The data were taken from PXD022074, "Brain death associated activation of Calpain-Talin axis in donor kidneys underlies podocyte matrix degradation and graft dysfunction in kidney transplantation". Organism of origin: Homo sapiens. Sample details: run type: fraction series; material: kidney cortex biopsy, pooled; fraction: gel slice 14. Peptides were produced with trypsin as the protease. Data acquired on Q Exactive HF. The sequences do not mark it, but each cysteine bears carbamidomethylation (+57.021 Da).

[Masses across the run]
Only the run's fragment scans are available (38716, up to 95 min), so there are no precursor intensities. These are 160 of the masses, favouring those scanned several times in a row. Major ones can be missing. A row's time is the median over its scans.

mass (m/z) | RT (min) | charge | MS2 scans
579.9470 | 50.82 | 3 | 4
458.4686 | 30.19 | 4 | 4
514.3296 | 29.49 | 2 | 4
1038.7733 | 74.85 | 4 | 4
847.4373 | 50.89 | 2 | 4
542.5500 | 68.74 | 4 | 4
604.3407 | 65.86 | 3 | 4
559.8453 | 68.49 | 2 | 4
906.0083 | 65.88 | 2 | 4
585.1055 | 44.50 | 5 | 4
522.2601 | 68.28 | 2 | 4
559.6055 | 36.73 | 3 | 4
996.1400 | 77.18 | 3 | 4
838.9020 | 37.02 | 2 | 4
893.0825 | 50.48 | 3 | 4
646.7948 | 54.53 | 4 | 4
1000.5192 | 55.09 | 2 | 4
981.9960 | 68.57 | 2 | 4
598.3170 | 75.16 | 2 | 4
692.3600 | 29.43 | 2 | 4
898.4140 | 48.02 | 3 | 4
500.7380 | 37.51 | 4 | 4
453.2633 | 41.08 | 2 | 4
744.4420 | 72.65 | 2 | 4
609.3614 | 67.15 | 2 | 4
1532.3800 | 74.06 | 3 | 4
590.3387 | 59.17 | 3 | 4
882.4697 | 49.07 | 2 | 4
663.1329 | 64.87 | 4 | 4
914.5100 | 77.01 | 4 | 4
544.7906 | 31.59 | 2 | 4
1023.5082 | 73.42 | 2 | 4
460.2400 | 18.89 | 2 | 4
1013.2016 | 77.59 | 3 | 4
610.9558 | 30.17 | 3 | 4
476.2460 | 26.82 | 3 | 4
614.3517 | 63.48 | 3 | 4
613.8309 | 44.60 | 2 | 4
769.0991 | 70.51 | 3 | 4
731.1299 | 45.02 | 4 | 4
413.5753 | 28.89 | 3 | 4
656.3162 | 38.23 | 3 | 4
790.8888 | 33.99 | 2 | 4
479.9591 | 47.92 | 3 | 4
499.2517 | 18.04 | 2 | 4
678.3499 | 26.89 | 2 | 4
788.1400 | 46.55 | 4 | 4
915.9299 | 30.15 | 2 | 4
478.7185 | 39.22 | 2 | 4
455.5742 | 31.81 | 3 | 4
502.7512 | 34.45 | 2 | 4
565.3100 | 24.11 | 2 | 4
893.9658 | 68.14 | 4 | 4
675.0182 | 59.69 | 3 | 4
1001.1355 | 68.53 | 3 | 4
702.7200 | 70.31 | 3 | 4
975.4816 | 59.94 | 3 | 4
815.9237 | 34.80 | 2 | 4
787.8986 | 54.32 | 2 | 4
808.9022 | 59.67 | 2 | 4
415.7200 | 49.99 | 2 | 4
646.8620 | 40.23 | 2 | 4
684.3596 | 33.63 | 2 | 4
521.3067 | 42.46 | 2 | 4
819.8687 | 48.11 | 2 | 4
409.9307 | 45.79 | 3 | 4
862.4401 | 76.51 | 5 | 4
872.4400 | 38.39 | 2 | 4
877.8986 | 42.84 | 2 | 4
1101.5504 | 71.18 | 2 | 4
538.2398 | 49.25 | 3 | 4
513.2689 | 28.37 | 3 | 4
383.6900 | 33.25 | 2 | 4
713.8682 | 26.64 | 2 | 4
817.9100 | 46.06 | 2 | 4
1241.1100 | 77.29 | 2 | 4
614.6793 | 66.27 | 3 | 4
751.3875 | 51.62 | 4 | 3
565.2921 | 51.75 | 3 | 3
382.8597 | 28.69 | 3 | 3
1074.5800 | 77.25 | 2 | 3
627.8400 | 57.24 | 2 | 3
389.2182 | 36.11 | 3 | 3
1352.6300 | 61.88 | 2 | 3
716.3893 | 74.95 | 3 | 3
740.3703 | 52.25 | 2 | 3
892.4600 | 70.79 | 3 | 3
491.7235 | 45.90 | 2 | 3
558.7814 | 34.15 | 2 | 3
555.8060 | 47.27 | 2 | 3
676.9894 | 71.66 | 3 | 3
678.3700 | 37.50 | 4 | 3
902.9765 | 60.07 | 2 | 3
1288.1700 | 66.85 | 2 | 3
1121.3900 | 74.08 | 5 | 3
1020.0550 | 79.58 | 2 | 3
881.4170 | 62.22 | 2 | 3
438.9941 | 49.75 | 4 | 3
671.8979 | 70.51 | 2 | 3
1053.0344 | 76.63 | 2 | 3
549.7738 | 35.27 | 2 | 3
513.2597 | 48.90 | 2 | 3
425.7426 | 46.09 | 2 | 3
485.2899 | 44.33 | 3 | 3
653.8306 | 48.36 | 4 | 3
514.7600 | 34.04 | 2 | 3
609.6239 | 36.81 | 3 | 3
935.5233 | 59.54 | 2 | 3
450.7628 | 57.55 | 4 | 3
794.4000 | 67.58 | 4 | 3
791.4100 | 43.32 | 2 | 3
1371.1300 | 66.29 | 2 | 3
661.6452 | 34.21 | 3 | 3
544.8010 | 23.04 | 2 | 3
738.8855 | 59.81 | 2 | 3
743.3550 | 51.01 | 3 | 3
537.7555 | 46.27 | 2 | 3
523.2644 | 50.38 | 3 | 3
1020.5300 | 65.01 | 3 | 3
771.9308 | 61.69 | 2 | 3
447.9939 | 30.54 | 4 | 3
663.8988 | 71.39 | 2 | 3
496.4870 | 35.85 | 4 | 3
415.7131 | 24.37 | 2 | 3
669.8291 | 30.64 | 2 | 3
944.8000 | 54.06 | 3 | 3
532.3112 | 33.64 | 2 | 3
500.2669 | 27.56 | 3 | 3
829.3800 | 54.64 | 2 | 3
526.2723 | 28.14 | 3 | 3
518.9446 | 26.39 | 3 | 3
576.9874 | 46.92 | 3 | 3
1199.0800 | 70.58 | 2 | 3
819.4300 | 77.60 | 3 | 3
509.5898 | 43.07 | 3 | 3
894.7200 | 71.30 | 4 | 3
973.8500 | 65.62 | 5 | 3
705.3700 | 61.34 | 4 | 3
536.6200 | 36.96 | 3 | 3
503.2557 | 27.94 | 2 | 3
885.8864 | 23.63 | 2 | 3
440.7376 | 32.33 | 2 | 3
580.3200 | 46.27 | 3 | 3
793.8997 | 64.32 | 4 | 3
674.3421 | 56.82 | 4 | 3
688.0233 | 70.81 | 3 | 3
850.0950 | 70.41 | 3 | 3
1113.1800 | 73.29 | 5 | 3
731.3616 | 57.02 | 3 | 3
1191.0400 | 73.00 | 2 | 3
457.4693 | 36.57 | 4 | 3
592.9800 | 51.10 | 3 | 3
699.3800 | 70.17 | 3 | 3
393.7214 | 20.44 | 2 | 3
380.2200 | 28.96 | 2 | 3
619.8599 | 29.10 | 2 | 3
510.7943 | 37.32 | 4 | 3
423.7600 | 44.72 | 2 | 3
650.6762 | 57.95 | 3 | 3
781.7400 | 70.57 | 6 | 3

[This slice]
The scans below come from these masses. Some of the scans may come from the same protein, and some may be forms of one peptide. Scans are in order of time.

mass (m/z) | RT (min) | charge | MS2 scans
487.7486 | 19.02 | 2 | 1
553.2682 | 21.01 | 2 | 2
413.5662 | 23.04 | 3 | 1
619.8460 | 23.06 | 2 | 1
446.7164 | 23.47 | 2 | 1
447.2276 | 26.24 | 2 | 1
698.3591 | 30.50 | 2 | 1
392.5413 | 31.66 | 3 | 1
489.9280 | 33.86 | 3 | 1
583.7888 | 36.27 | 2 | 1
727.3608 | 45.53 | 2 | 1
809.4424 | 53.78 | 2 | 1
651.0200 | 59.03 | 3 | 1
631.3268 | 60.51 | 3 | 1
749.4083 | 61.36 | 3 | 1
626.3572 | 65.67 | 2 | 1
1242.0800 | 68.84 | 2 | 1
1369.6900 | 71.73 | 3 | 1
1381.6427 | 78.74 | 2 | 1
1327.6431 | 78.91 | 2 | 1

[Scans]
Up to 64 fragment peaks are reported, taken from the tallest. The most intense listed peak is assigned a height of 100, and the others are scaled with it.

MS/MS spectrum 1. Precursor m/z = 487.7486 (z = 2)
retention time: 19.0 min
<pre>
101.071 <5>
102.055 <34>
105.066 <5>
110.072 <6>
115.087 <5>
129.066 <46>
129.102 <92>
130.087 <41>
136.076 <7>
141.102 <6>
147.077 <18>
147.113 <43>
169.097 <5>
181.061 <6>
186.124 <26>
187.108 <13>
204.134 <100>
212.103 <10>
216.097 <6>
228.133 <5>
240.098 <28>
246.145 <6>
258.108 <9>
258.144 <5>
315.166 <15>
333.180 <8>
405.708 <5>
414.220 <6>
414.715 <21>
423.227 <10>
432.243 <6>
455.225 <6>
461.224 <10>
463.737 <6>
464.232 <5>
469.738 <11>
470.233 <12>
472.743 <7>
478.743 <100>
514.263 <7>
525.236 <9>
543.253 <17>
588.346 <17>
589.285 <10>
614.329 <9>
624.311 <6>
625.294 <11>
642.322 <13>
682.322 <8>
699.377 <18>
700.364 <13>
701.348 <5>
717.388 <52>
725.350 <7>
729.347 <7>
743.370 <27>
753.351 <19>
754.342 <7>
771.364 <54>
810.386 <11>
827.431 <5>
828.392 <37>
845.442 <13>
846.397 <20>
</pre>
Proposed peptide: EQKANEQK, 0.60
Annotated peaks: 101.071 imm(Q) | 102.055 a1 | 129.102 y1-H2O | 130.087 y1-NH3 | 147.113 y1 | 240.098 b2-H2O | 258.108 b2 | 258.144 y2-NH3 | 414.220 y7-H2O^2 | 414.715 y7-NH3^2 | 423.227 y7^2 | 478.743 p-H2O^2 | 589.285 y5 | 682.322 b6-H2O | 699.377 y6-H2O | 700.364 y6-NH3 | 717.388 y6 | 827.431 y7-H2O | 828.392 b7 | 845.442 y7

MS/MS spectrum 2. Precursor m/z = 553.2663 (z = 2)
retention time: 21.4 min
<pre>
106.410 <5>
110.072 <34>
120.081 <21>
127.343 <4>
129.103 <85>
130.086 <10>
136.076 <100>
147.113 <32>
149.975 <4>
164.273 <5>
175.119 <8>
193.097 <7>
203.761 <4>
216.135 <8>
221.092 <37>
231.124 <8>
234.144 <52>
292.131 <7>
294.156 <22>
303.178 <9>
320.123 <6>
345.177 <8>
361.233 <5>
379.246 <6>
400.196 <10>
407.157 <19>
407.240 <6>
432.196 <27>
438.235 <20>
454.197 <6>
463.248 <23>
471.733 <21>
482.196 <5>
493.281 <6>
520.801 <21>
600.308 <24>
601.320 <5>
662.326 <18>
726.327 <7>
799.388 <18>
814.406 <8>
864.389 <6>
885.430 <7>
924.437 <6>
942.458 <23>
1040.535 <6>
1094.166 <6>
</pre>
Proposed peptide: YGADVHTQSK, 0.99
Annotated peaks: 110.072 imm(H) | 129.103 y1-H2O | 130.086 y1-NH3 | 136.076 imm(Y) | 147.113 y1 | 193.097 a2 | 216.135 y2-H2O | 221.092 b2 | 234.144 y2 | 292.131 b3 | 345.177 y3-NH3 | 407.157 b4 | 463.248 y4 | 471.733 y9^2 | 600.308 y5 | 726.327 b7-H2O | 814.406 y7 | 885.430 y8 | 924.437 y9-H2O | 942.458 y9

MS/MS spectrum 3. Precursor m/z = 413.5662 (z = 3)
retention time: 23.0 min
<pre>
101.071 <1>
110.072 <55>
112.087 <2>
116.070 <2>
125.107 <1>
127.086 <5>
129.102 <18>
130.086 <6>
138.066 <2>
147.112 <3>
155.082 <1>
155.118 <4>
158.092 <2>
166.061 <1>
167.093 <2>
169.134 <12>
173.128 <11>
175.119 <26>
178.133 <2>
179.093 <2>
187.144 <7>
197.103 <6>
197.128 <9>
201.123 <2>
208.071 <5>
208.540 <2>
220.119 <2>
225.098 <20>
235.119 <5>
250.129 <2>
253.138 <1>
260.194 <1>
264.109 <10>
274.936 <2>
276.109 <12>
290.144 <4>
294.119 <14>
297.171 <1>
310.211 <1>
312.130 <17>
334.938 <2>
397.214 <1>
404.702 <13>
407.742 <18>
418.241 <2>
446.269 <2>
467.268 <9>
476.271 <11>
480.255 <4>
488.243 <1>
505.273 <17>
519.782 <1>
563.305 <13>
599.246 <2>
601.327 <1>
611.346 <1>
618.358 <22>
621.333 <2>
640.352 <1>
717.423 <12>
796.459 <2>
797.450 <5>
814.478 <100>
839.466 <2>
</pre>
Proposed peptide: LSSHPVLSKDR, 0.99
Annotated peaks: 110.072 imm(H) | 112.087 imm(R-NH3) | 158.092 y1-NH3 | 169.134 internal-PV-CO | 173.128 a2 | 175.119 y1 | 197.103 internal-SH-CO | 197.128 internal-PV | 201.123 b2 | 225.098 internal-SH | 235.119 internal-HP | 253.138 y4^2 | 290.144 y2 | 294.119 internal-SSH-H2O | 310.211 internal-PVL | 312.130 internal-SSH | 407.742 y7^2 | 418.241 y3 | 467.268 y8-H2O^2 | 476.271 y8^2 | 488.243 y4-NH3 | 505.273 y4 | 519.782 y9^2 | 563.305 y10^2 | 601.327 y5-NH3 | 618.358 y5 | 621.333 b6 | 717.423 y6 | 796.459 y7-H2O | 797.450 y7-NH3 | 814.478 y7

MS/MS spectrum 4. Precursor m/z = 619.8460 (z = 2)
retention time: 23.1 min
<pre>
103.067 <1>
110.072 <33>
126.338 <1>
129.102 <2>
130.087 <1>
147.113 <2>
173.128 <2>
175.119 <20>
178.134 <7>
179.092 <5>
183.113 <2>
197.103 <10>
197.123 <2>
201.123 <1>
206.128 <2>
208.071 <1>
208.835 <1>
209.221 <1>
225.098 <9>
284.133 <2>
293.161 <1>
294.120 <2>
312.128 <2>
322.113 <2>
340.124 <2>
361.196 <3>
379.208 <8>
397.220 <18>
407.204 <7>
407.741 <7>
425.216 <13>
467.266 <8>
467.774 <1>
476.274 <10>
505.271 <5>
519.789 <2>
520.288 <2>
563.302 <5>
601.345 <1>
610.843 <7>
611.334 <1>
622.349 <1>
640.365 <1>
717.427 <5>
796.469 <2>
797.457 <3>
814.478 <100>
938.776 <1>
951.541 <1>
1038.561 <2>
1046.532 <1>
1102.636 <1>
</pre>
Same neutral mass as scan 3, in a different charge state and at about the same time. Recurring here: scan 3's y1, y4, y6, y7, y7^2, y8^2, y9^2 and y10^2.
Proposed peptide: LSSHPVLSKDR, 0.99
Annotated peaks: 110.072 imm(H) | 173.128 a2 | 175.119 y1 | 183.113 b2-H2O | 197.103 internal-SH-CO | 201.123 b2 | 225.098 internal-SH | 294.120 internal-SSH-H2O | 312.128 internal-SSH | 397.220 a4 | 407.204 b4-H2O | 407.741 y7^2 | 425.216 b4 | 467.266 y8-H2O^2 | 476.274 y8^2 | 505.271 y4 | 519.789 y9^2 | 520.288 y9^2+i | 563.302 y10^2 | 610.843 p-H2O^2 | 611.334 p-NH3^2 | 640.365 internal-PVLSKD | 717.427 y6 | 796.469 y7-H2O | 797.457 y7-NH3 | 814.478 y7 | 951.541 y8 | 1038.561 y9

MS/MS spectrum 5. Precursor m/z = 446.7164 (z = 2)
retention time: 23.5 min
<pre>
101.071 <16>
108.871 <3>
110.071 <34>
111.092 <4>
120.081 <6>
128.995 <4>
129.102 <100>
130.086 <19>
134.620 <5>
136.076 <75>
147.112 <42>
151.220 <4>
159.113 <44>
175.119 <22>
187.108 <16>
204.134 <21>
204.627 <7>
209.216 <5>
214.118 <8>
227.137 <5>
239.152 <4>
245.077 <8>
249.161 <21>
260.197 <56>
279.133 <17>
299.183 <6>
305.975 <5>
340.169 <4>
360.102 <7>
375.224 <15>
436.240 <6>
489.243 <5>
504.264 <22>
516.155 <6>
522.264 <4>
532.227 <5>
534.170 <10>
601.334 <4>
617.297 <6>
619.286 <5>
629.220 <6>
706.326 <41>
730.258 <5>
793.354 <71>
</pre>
Proposed peptide: VSSDEDLK, 0.99
Annotated peaks: 129.102 y1-H2O | 130.086 y1-NH3 | 147.112 y1 | 159.113 a2 | 187.108 b2 | 245.077 internal-DE | 260.197 y2 | 360.102 internal-DED | 375.224 y3 | 504.264 y4 | 619.286 y5 | 706.326 y6 | 793.354 y7

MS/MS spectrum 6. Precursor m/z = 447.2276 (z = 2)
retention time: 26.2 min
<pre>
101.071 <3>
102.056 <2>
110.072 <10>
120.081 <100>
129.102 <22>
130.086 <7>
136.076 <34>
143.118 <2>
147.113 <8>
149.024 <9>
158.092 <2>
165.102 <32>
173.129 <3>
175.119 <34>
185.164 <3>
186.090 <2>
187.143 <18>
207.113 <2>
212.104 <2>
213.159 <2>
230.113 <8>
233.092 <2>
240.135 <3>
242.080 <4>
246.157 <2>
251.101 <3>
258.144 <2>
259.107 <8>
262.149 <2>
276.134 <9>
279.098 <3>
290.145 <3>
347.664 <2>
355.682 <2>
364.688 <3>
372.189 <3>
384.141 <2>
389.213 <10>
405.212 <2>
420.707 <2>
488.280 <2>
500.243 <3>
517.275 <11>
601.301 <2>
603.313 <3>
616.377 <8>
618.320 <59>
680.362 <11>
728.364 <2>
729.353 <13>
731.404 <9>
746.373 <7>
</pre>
Proposed peptide: FQTQVDR, 0.99
Annotated peaks: 101.071 imm(Q) | 120.081 imm(F) | 158.092 y1-NH3 | 175.119 y1 | 212.104 internal-QT-H2O | 230.113 internal-QT | 259.107 b2-NH3 | 276.134 b2 | 290.145 y2 | 364.688 y6-H2O^2 | 372.189 y3-NH3 | 389.213 y3 | 500.243 y4-NH3 | 517.275 y4 | 618.320 y5 | 728.364 y6-H2O | 729.353 y6-NH3 | 746.373 y6

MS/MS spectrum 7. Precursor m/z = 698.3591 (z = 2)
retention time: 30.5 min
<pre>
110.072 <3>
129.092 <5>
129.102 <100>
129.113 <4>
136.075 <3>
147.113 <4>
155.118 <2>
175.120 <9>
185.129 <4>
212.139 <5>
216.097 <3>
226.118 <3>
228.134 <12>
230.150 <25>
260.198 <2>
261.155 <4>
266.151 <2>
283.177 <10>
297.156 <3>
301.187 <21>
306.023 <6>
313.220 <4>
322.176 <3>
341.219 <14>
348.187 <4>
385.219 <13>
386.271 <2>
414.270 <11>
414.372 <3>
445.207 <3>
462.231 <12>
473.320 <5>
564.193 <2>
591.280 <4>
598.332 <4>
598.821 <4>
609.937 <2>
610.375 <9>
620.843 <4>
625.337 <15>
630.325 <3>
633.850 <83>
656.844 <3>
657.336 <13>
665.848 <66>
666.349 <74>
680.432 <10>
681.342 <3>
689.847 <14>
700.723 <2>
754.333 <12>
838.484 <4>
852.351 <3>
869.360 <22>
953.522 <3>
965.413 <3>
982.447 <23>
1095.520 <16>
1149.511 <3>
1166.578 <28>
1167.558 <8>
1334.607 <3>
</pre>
Proposed peptide: TKALIDYENSNK, 0.99
Annotated peaks: 129.102 y1-H2O | 136.075 imm(Y) | 147.113 y1 | 212.139 b2-H2O | 230.150 b2 | 261.155 y2 | 283.177 b3-H2O | 301.187 b3 | 348.187 y3 | 414.270 b4 | 445.207 y4-NH3 | 462.231 y4 | 689.847 p-NH3^2 | 754.333 y6 | 869.360 y7 | 965.413 y8-NH3 | 982.447 y8 | 1095.520 y9 | 1166.578 y10

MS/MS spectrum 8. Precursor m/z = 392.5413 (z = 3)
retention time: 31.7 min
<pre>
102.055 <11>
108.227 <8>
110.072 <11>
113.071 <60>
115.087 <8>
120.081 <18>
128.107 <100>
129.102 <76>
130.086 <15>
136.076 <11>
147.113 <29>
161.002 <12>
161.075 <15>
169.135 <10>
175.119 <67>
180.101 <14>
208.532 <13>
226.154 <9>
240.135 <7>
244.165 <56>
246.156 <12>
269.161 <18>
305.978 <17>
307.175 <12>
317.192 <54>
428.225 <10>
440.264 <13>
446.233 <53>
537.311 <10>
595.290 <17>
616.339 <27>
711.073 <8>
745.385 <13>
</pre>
Proposed peptide: KKTEEENAAR, 0.90
Annotated peaks: 102.055 imm(E) | 129.102 b2^2 | 175.119 y1 | 246.156 y2 | 317.192 y3

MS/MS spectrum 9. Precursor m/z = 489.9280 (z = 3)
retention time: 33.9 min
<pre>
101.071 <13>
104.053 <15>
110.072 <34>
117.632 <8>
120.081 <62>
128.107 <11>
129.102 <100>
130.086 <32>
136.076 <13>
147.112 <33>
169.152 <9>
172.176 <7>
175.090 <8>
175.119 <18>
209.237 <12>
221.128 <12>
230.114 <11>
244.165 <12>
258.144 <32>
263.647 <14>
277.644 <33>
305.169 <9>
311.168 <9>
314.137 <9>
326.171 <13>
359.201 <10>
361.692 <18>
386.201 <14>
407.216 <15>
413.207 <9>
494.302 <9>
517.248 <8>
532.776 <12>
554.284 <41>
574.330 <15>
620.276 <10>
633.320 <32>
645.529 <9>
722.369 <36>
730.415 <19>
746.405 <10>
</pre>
Proposed peptide: [Acetyl]-AHRFPALTQEQK, 0.99
Annotated peaks: 101.071 imm(Q) | 110.072 imm(H) | 120.081 imm(F) | 129.102 y1-H2O | 130.086 y1-NH3 | 147.112 y1 | 230.114 internal-TQ | 258.144 y2-NH3 | 277.644 b4^2 | 326.171 b5^2 | 361.692 b6^2 | 386.201 y3-H2O | 407.216 b3 | 532.776 b9^2 | 554.284 b4 | 633.320 y5 | 722.369 b6 | 746.405 y6

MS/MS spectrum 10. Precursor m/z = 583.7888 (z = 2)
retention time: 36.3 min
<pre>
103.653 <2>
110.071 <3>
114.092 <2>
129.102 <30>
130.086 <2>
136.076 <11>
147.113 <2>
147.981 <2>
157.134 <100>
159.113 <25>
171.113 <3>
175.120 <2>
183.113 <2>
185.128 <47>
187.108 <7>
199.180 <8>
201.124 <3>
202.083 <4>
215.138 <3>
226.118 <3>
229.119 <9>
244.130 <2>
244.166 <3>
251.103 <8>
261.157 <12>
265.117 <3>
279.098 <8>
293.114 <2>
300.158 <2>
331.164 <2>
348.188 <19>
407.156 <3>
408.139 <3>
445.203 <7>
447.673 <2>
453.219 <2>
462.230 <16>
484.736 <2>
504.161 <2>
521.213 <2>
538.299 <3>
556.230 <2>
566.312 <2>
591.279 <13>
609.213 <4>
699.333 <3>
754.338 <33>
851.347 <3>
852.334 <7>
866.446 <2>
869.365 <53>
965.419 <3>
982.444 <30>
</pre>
Relative to scan 7, this peptide measures about 229.14 Da lighter. The peaks in common include scan 7's y1, y2, y3, y4, y6, y7 and y8. Shifted by that mass: that scan's b4 to 185.128 (b2 here).
Proposed peptide: ALIDYENSNK, 0.99
Annotated peaks: 129.102 y1-H2O | 130.086 y1-NH3 | 136.076 imm(Y) | 147.113 y1 | 157.134 a2 | 185.128 b2 | 201.124 internal-ID-CO | 202.083 internal-NS | 229.119 internal-ID | 244.130 y2-NH3 | 251.103 internal-DY-CO | 261.157 y2 | 265.117 internal-YE-CO | 279.098 internal-DY | 293.114 internal-YE | 331.164 y3-NH3 | 348.188 y3 | 407.156 internal-YEN | 408.139 internal-DYE | 445.203 y4-NH3 | 462.230 y4 | 591.279 y5 | 754.338 y6 | 851.347 y7-H2O | 852.334 y7-NH3 | 869.365 y7 | 965.419 y8-NH3 | 982.444 y8

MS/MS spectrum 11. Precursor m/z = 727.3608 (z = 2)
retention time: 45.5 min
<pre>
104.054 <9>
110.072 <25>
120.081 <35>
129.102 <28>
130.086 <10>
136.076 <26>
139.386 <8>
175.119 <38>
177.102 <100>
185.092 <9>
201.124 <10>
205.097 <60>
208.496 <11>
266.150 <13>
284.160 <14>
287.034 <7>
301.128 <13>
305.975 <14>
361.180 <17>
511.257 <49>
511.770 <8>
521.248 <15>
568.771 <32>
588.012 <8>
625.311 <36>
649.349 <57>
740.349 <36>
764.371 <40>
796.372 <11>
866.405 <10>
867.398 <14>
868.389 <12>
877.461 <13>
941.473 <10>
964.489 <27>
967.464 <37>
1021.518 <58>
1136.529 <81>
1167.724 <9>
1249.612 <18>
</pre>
Proposed peptide: GFLDGSLDKNMTR, 0.99
Annotated peaks: 104.054 imm(M) | 120.081 imm(F) | 175.119 y1 | 177.102 a2 | 201.124 internal-SL | 205.097 b2 | 511.257 y9^2 | 521.248 y4 | 568.771 y10^2 | 625.311 y11^2 | 649.349 y5 | 764.371 y6 | 877.461 y7 | 964.489 y8 | 1021.518 y9 | 1136.529 y10 | 1249.612 y11

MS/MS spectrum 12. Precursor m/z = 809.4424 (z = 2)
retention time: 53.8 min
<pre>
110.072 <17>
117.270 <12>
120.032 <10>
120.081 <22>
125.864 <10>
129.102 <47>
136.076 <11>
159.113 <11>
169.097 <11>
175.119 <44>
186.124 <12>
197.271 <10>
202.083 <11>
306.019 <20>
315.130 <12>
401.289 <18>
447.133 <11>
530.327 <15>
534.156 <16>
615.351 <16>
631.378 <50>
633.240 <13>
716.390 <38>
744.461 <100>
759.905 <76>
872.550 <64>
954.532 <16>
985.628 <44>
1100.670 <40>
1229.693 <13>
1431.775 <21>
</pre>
Relative to scan 5, the neutral mass is about 725.45 Da heavier. Shifted by that mass: scan 5's y1 to 872.550 (y7 here), y2 to 985.628 (y8 here), y3 to 1100.670 (y9 here), y4 to 1229.693 (y10 here), y6 to 1431.775 (y12 here).
Proposed peptide: VSSDEDLKLTELLR, 0.99
Annotated peaks: 159.113 a2 | 169.097 b2-H2O | 175.119 y1 | 401.289 y3 | 447.133 internal-SDED | 530.327 y4 | 615.351 y10^2 | 631.378 y5 | 633.240 b6 | 716.390 y12^2 | 744.461 y6 | 759.905 y13^2 | 872.550 y7 | 985.628 y8 | 1100.670 y9 | 1229.693 y10 | 1431.775 y12

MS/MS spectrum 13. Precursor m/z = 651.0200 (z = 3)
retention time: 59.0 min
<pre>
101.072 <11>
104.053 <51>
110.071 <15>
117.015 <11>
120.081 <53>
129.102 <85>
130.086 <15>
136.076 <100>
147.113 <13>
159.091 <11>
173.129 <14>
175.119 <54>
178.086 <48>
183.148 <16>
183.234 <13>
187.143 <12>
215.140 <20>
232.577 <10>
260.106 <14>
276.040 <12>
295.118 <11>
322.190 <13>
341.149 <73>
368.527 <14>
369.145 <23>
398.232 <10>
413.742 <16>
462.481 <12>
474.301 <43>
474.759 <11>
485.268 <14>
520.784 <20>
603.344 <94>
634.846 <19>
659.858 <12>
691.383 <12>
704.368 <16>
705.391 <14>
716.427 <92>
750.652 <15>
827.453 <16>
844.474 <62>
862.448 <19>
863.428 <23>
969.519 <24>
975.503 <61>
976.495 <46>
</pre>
Proposed peptide: KKQYEDALMQLESVLR, 0.90
Annotated peaks: 101.072 imm(Q) | 104.053 imm(M) | 129.102 b2^2 | 136.076 imm(Y) | 175.119 y1 | 260.106 internal-MQ | 413.742 y7-H2O^2 | 474.301 y4 | 603.344 y5 | 716.427 y6 | 827.453 y7-NH3 | 844.474 y7 | 863.428 b7 | 976.495 b8

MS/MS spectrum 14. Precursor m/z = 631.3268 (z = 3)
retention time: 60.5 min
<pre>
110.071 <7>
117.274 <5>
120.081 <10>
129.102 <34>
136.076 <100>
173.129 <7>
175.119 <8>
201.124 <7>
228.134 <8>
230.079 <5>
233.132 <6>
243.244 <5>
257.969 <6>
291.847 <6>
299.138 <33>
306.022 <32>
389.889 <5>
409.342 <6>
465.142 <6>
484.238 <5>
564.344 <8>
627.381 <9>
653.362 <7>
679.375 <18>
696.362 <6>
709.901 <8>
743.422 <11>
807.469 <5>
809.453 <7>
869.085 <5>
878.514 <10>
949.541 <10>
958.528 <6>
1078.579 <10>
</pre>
Proposed peptide: YYM[Oxidation]LNIEAAKDLLYR, 0.99
Annotated peaks: 136.076 imm(Y) | 175.119 y1 | 228.134 internal-LN | 299.138 a2 | 564.344 y4 | 653.362 y11^2 | 679.375 y5 | 709.901 y12^2 | 807.469 y6 | 878.514 y7 | 949.541 y8 | 1078.579 y9

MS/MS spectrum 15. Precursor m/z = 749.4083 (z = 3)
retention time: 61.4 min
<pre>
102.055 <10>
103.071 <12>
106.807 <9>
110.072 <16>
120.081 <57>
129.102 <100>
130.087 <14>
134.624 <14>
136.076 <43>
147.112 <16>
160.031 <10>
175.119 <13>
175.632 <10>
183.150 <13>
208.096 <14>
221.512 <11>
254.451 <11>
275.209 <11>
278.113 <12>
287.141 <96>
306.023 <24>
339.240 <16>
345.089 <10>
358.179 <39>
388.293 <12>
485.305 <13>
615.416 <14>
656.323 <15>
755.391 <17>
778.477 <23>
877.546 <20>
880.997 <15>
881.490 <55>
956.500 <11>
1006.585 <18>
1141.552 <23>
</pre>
Proposed peptide: [Acetyl]-MLAQPLKDSDVEVYNIIKK, 0.85
Annotated peaks: 102.055 imm(E) | 129.102 y1-H2O | 130.087 y1-NH3 | 136.076 imm(Y) | 147.112 y1 | 275.209 y2 | 278.113 internal-YN | 287.141 b2 | 339.240 internal-PLK | 358.179 b3 | 388.293 y3 | 615.416 y5 | 656.323 internal-PLKDSD | 778.477 y6 | 877.546 y7 | 880.997 y15^2 | 1006.585 y8 | 1141.552 b10

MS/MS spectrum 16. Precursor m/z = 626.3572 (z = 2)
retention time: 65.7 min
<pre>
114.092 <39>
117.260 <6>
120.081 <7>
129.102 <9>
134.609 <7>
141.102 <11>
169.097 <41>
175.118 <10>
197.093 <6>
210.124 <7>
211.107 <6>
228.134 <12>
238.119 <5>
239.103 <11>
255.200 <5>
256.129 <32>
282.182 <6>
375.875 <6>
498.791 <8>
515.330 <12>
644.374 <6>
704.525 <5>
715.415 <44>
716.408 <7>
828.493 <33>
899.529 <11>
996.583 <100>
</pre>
Proposed peptide: APSPVKPASLER, 0.90
Annotated peaks: 141.102 a2 | 169.097 b2 | 175.118 y1 | 228.134 a3 | 238.119 b3-H2O | 256.129 b3 | 498.791 y9^2 | 899.529 y8 | 996.583 y9

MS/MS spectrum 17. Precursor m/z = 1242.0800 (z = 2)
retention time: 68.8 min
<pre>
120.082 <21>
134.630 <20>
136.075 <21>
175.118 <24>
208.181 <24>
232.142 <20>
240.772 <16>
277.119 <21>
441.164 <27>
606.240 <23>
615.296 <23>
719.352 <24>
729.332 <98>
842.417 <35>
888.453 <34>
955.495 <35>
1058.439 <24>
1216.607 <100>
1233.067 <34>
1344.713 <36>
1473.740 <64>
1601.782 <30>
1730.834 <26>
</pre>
Proposed peptide: EVDDFFEQEKNFLINYYNR, 0.99
Annotated peaks: 120.082 imm(F) | 136.075 imm(Y) | 175.118 y1 | 277.119 internal-FE | 441.164 b4-H2O | 606.240 b5 | 615.296 y4 | 729.332 y5 | 842.417 y6 | 955.495 y7 | 1216.607 y9 | 1233.067 p-H2O^2 | 1344.713 y10 | 1473.740 y11 | 1601.782 y12 | 1730.834 y13

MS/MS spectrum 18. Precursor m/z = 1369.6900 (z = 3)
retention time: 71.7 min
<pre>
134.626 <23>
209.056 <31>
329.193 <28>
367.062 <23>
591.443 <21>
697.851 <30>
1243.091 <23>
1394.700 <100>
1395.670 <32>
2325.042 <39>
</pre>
Proposed peptide: QHEDFVWLHDTLIETTDYAGLIIPPAPTKPDFDGPR at M+2, 0.60
Annotated peaks: 329.193 y3 | 697.851 y13^2 | 1243.091 b21^2 | 1394.700 y13 | 1395.670 b24-H2O^2

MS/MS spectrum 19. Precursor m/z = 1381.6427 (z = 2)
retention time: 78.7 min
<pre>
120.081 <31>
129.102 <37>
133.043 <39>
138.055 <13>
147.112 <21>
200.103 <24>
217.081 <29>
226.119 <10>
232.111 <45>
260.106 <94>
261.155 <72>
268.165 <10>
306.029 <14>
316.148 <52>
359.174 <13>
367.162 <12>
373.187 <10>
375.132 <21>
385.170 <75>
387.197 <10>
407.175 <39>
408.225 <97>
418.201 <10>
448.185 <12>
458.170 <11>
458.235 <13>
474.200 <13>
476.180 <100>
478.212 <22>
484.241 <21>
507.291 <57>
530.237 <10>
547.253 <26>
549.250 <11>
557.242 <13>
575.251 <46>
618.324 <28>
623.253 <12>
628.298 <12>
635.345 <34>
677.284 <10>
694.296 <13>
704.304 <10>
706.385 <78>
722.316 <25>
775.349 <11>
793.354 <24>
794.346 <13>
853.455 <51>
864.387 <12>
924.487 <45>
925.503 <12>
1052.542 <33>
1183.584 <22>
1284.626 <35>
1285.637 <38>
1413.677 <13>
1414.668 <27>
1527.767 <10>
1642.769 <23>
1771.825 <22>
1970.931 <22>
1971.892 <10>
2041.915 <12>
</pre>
Proposed peptide: TDVCVFAAQEDLETMQAFAQVFNK, 0.99
Annotated peaks: 120.081 imm(F) | 129.102 y1-H2O | 133.043 imm(C(cam)) | 147.112 y1 | 200.103 internal-AQ | 217.081 b2 | 232.111 internal-VC-CO | 260.106 internal-VC | 261.155 y2 | 316.148 b3 | 359.174 internal-VCV | 375.132 internal-DVC | 407.175 internal-CVF | 408.225 y3 | 448.185 a4 | 458.170 b4-H2O | 474.200 internal-DVCV | 476.180 b4 | 478.212 internal-CVFA | 507.291 y4 | 547.253 a5 | 557.242 b5-H2O | 575.251 b5 | 618.324 y5-NH3 | 635.345 y5 | 704.304 b6-H2O | 706.385 y6 | 722.316 b6 | 775.349 b7-H2O | 793.354 b7 | 853.455 y7 | 864.387 b8 | 924.487 y8 | 1052.542 y9 | 1183.584 y10 | 1284.626 y11 | 1285.637 y11+i | 1413.677 y12

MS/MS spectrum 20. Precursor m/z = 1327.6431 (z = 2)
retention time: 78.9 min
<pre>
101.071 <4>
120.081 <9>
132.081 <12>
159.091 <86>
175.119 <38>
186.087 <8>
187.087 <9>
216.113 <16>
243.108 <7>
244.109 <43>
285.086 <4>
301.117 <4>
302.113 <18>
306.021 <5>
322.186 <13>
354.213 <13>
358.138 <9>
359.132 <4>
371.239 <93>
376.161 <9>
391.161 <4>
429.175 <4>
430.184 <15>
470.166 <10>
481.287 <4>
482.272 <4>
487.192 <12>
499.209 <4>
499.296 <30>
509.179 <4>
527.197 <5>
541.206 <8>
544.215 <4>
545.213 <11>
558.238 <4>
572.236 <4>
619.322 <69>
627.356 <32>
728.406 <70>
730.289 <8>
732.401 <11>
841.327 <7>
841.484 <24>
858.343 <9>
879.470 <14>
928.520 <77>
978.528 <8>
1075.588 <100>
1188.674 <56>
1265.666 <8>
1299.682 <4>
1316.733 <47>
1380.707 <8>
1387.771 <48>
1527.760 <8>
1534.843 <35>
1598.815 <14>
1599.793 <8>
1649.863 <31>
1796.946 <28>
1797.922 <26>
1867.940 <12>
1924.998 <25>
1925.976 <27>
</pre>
Proposed peptide: GWWDGQGAFDFAQIFSLTQQPVR, 0.99
Annotated peaks: 101.071 imm(Q) | 120.081 imm(F) | 159.091 imm(W) | 175.119 y1 | 186.087 internal-GQ | 216.113 a2 | 243.108 internal-GQG | 244.109 b2 | 302.113 internal-WD | 354.213 y3-NH3 | 359.132 internal-WDG | 371.239 y3 | 391.161 internal-GAFD | 430.184 b3 | 481.287 y4-H2O | 482.272 y4-NH3 | 487.192 internal-WDGQ | 499.296 y4 | 527.197 b4-H2O | 545.213 b4 | 627.356 y5 | 728.406 y6 | 730.289 b6 | 841.327 b8-NH3 | 841.484 y7 | 858.343 b8 | 928.520 y8 | 1075.588 y9 | 1188.674 y10 | 1316.733 y11 | 1387.771 y12 | 1534.843 y13 | 1649.863 y14 | 1796.946 y15 | 1867.940 y16 | 1924.998 y17

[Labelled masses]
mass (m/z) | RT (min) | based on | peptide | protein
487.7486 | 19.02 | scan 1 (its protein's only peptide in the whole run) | EQKANEQK (uncertain) | SLC16A1, if the peptide is right (rests on one peptide)
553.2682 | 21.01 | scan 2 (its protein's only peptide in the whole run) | YGADVHTQSK | GABPB1 (rests on one peptide)
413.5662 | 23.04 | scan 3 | LSSHPVLSKDR | SNX5
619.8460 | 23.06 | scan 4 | LSSHPVLSKDR | SNX5
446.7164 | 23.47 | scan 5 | VSSDEDLK | SNX5
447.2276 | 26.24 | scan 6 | FQTQVDR | SCRN2
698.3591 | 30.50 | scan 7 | TKALIDYENSNK | SNX5
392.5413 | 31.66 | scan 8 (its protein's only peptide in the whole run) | KKTEEENAAR | MAP9 (rests on one peptide)
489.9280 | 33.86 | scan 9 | [Acetyl]-AHRFPALTQEQK | ALDOB
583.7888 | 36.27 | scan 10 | ALIDYENSNK | SNX5
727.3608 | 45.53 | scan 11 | GFLDGSLDKNMTR | CYP20A1
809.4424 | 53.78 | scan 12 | VSSDEDLKLTELLR | SNX5
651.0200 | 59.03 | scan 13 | KKQYEDALMQLESVLR | CYP20A1
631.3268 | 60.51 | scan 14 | YYM[Oxidation]LNIEAAKDLLYR | SNX5
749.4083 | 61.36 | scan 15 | [Acetyl]-MLAQPLKDSDVEVYNIIKK | SHMT1
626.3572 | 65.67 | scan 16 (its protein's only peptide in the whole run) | APSPVKPASLER | SHANK3 (rests on one peptide)
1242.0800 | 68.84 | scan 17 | EVDDFFEQEKNFLINYYNR | SNX5
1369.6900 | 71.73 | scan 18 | QHEDFVWLHDTLIETTDYAGLIIPPAPTKPDFDGPR at M+2 (uncertain) | SNX5, if the peptide is right
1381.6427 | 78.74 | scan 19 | TDVCVFAAQEDLETMQAFAQVFNK | BZW1
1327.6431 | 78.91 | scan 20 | GWWDGQGAFDFAQIFSLTQQPVR | SCRN2

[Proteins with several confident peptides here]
- Scans 3, 4, 5, 7, 10, 12, 14 and 17: 7 peptides of Sorting nexin-5 (SNX5, Q9Y5X3). These scans cover residues 150-160, 204-222, 283-311 and 313-324 of its 404 residues. Scan 18 may belong here too.
- Scans 6 and 20: 2 peptides of Secernin-2 (SCRN2, Q96FV2). These scans cover residues 216-238 and 348-354 of its 425 residues.
- Scans 11 and 13: 2 peptides of Cytochrome P450 20A1 (CYP20A1, Q6UW02). These scans cover residues 208-236 of its 462 residues.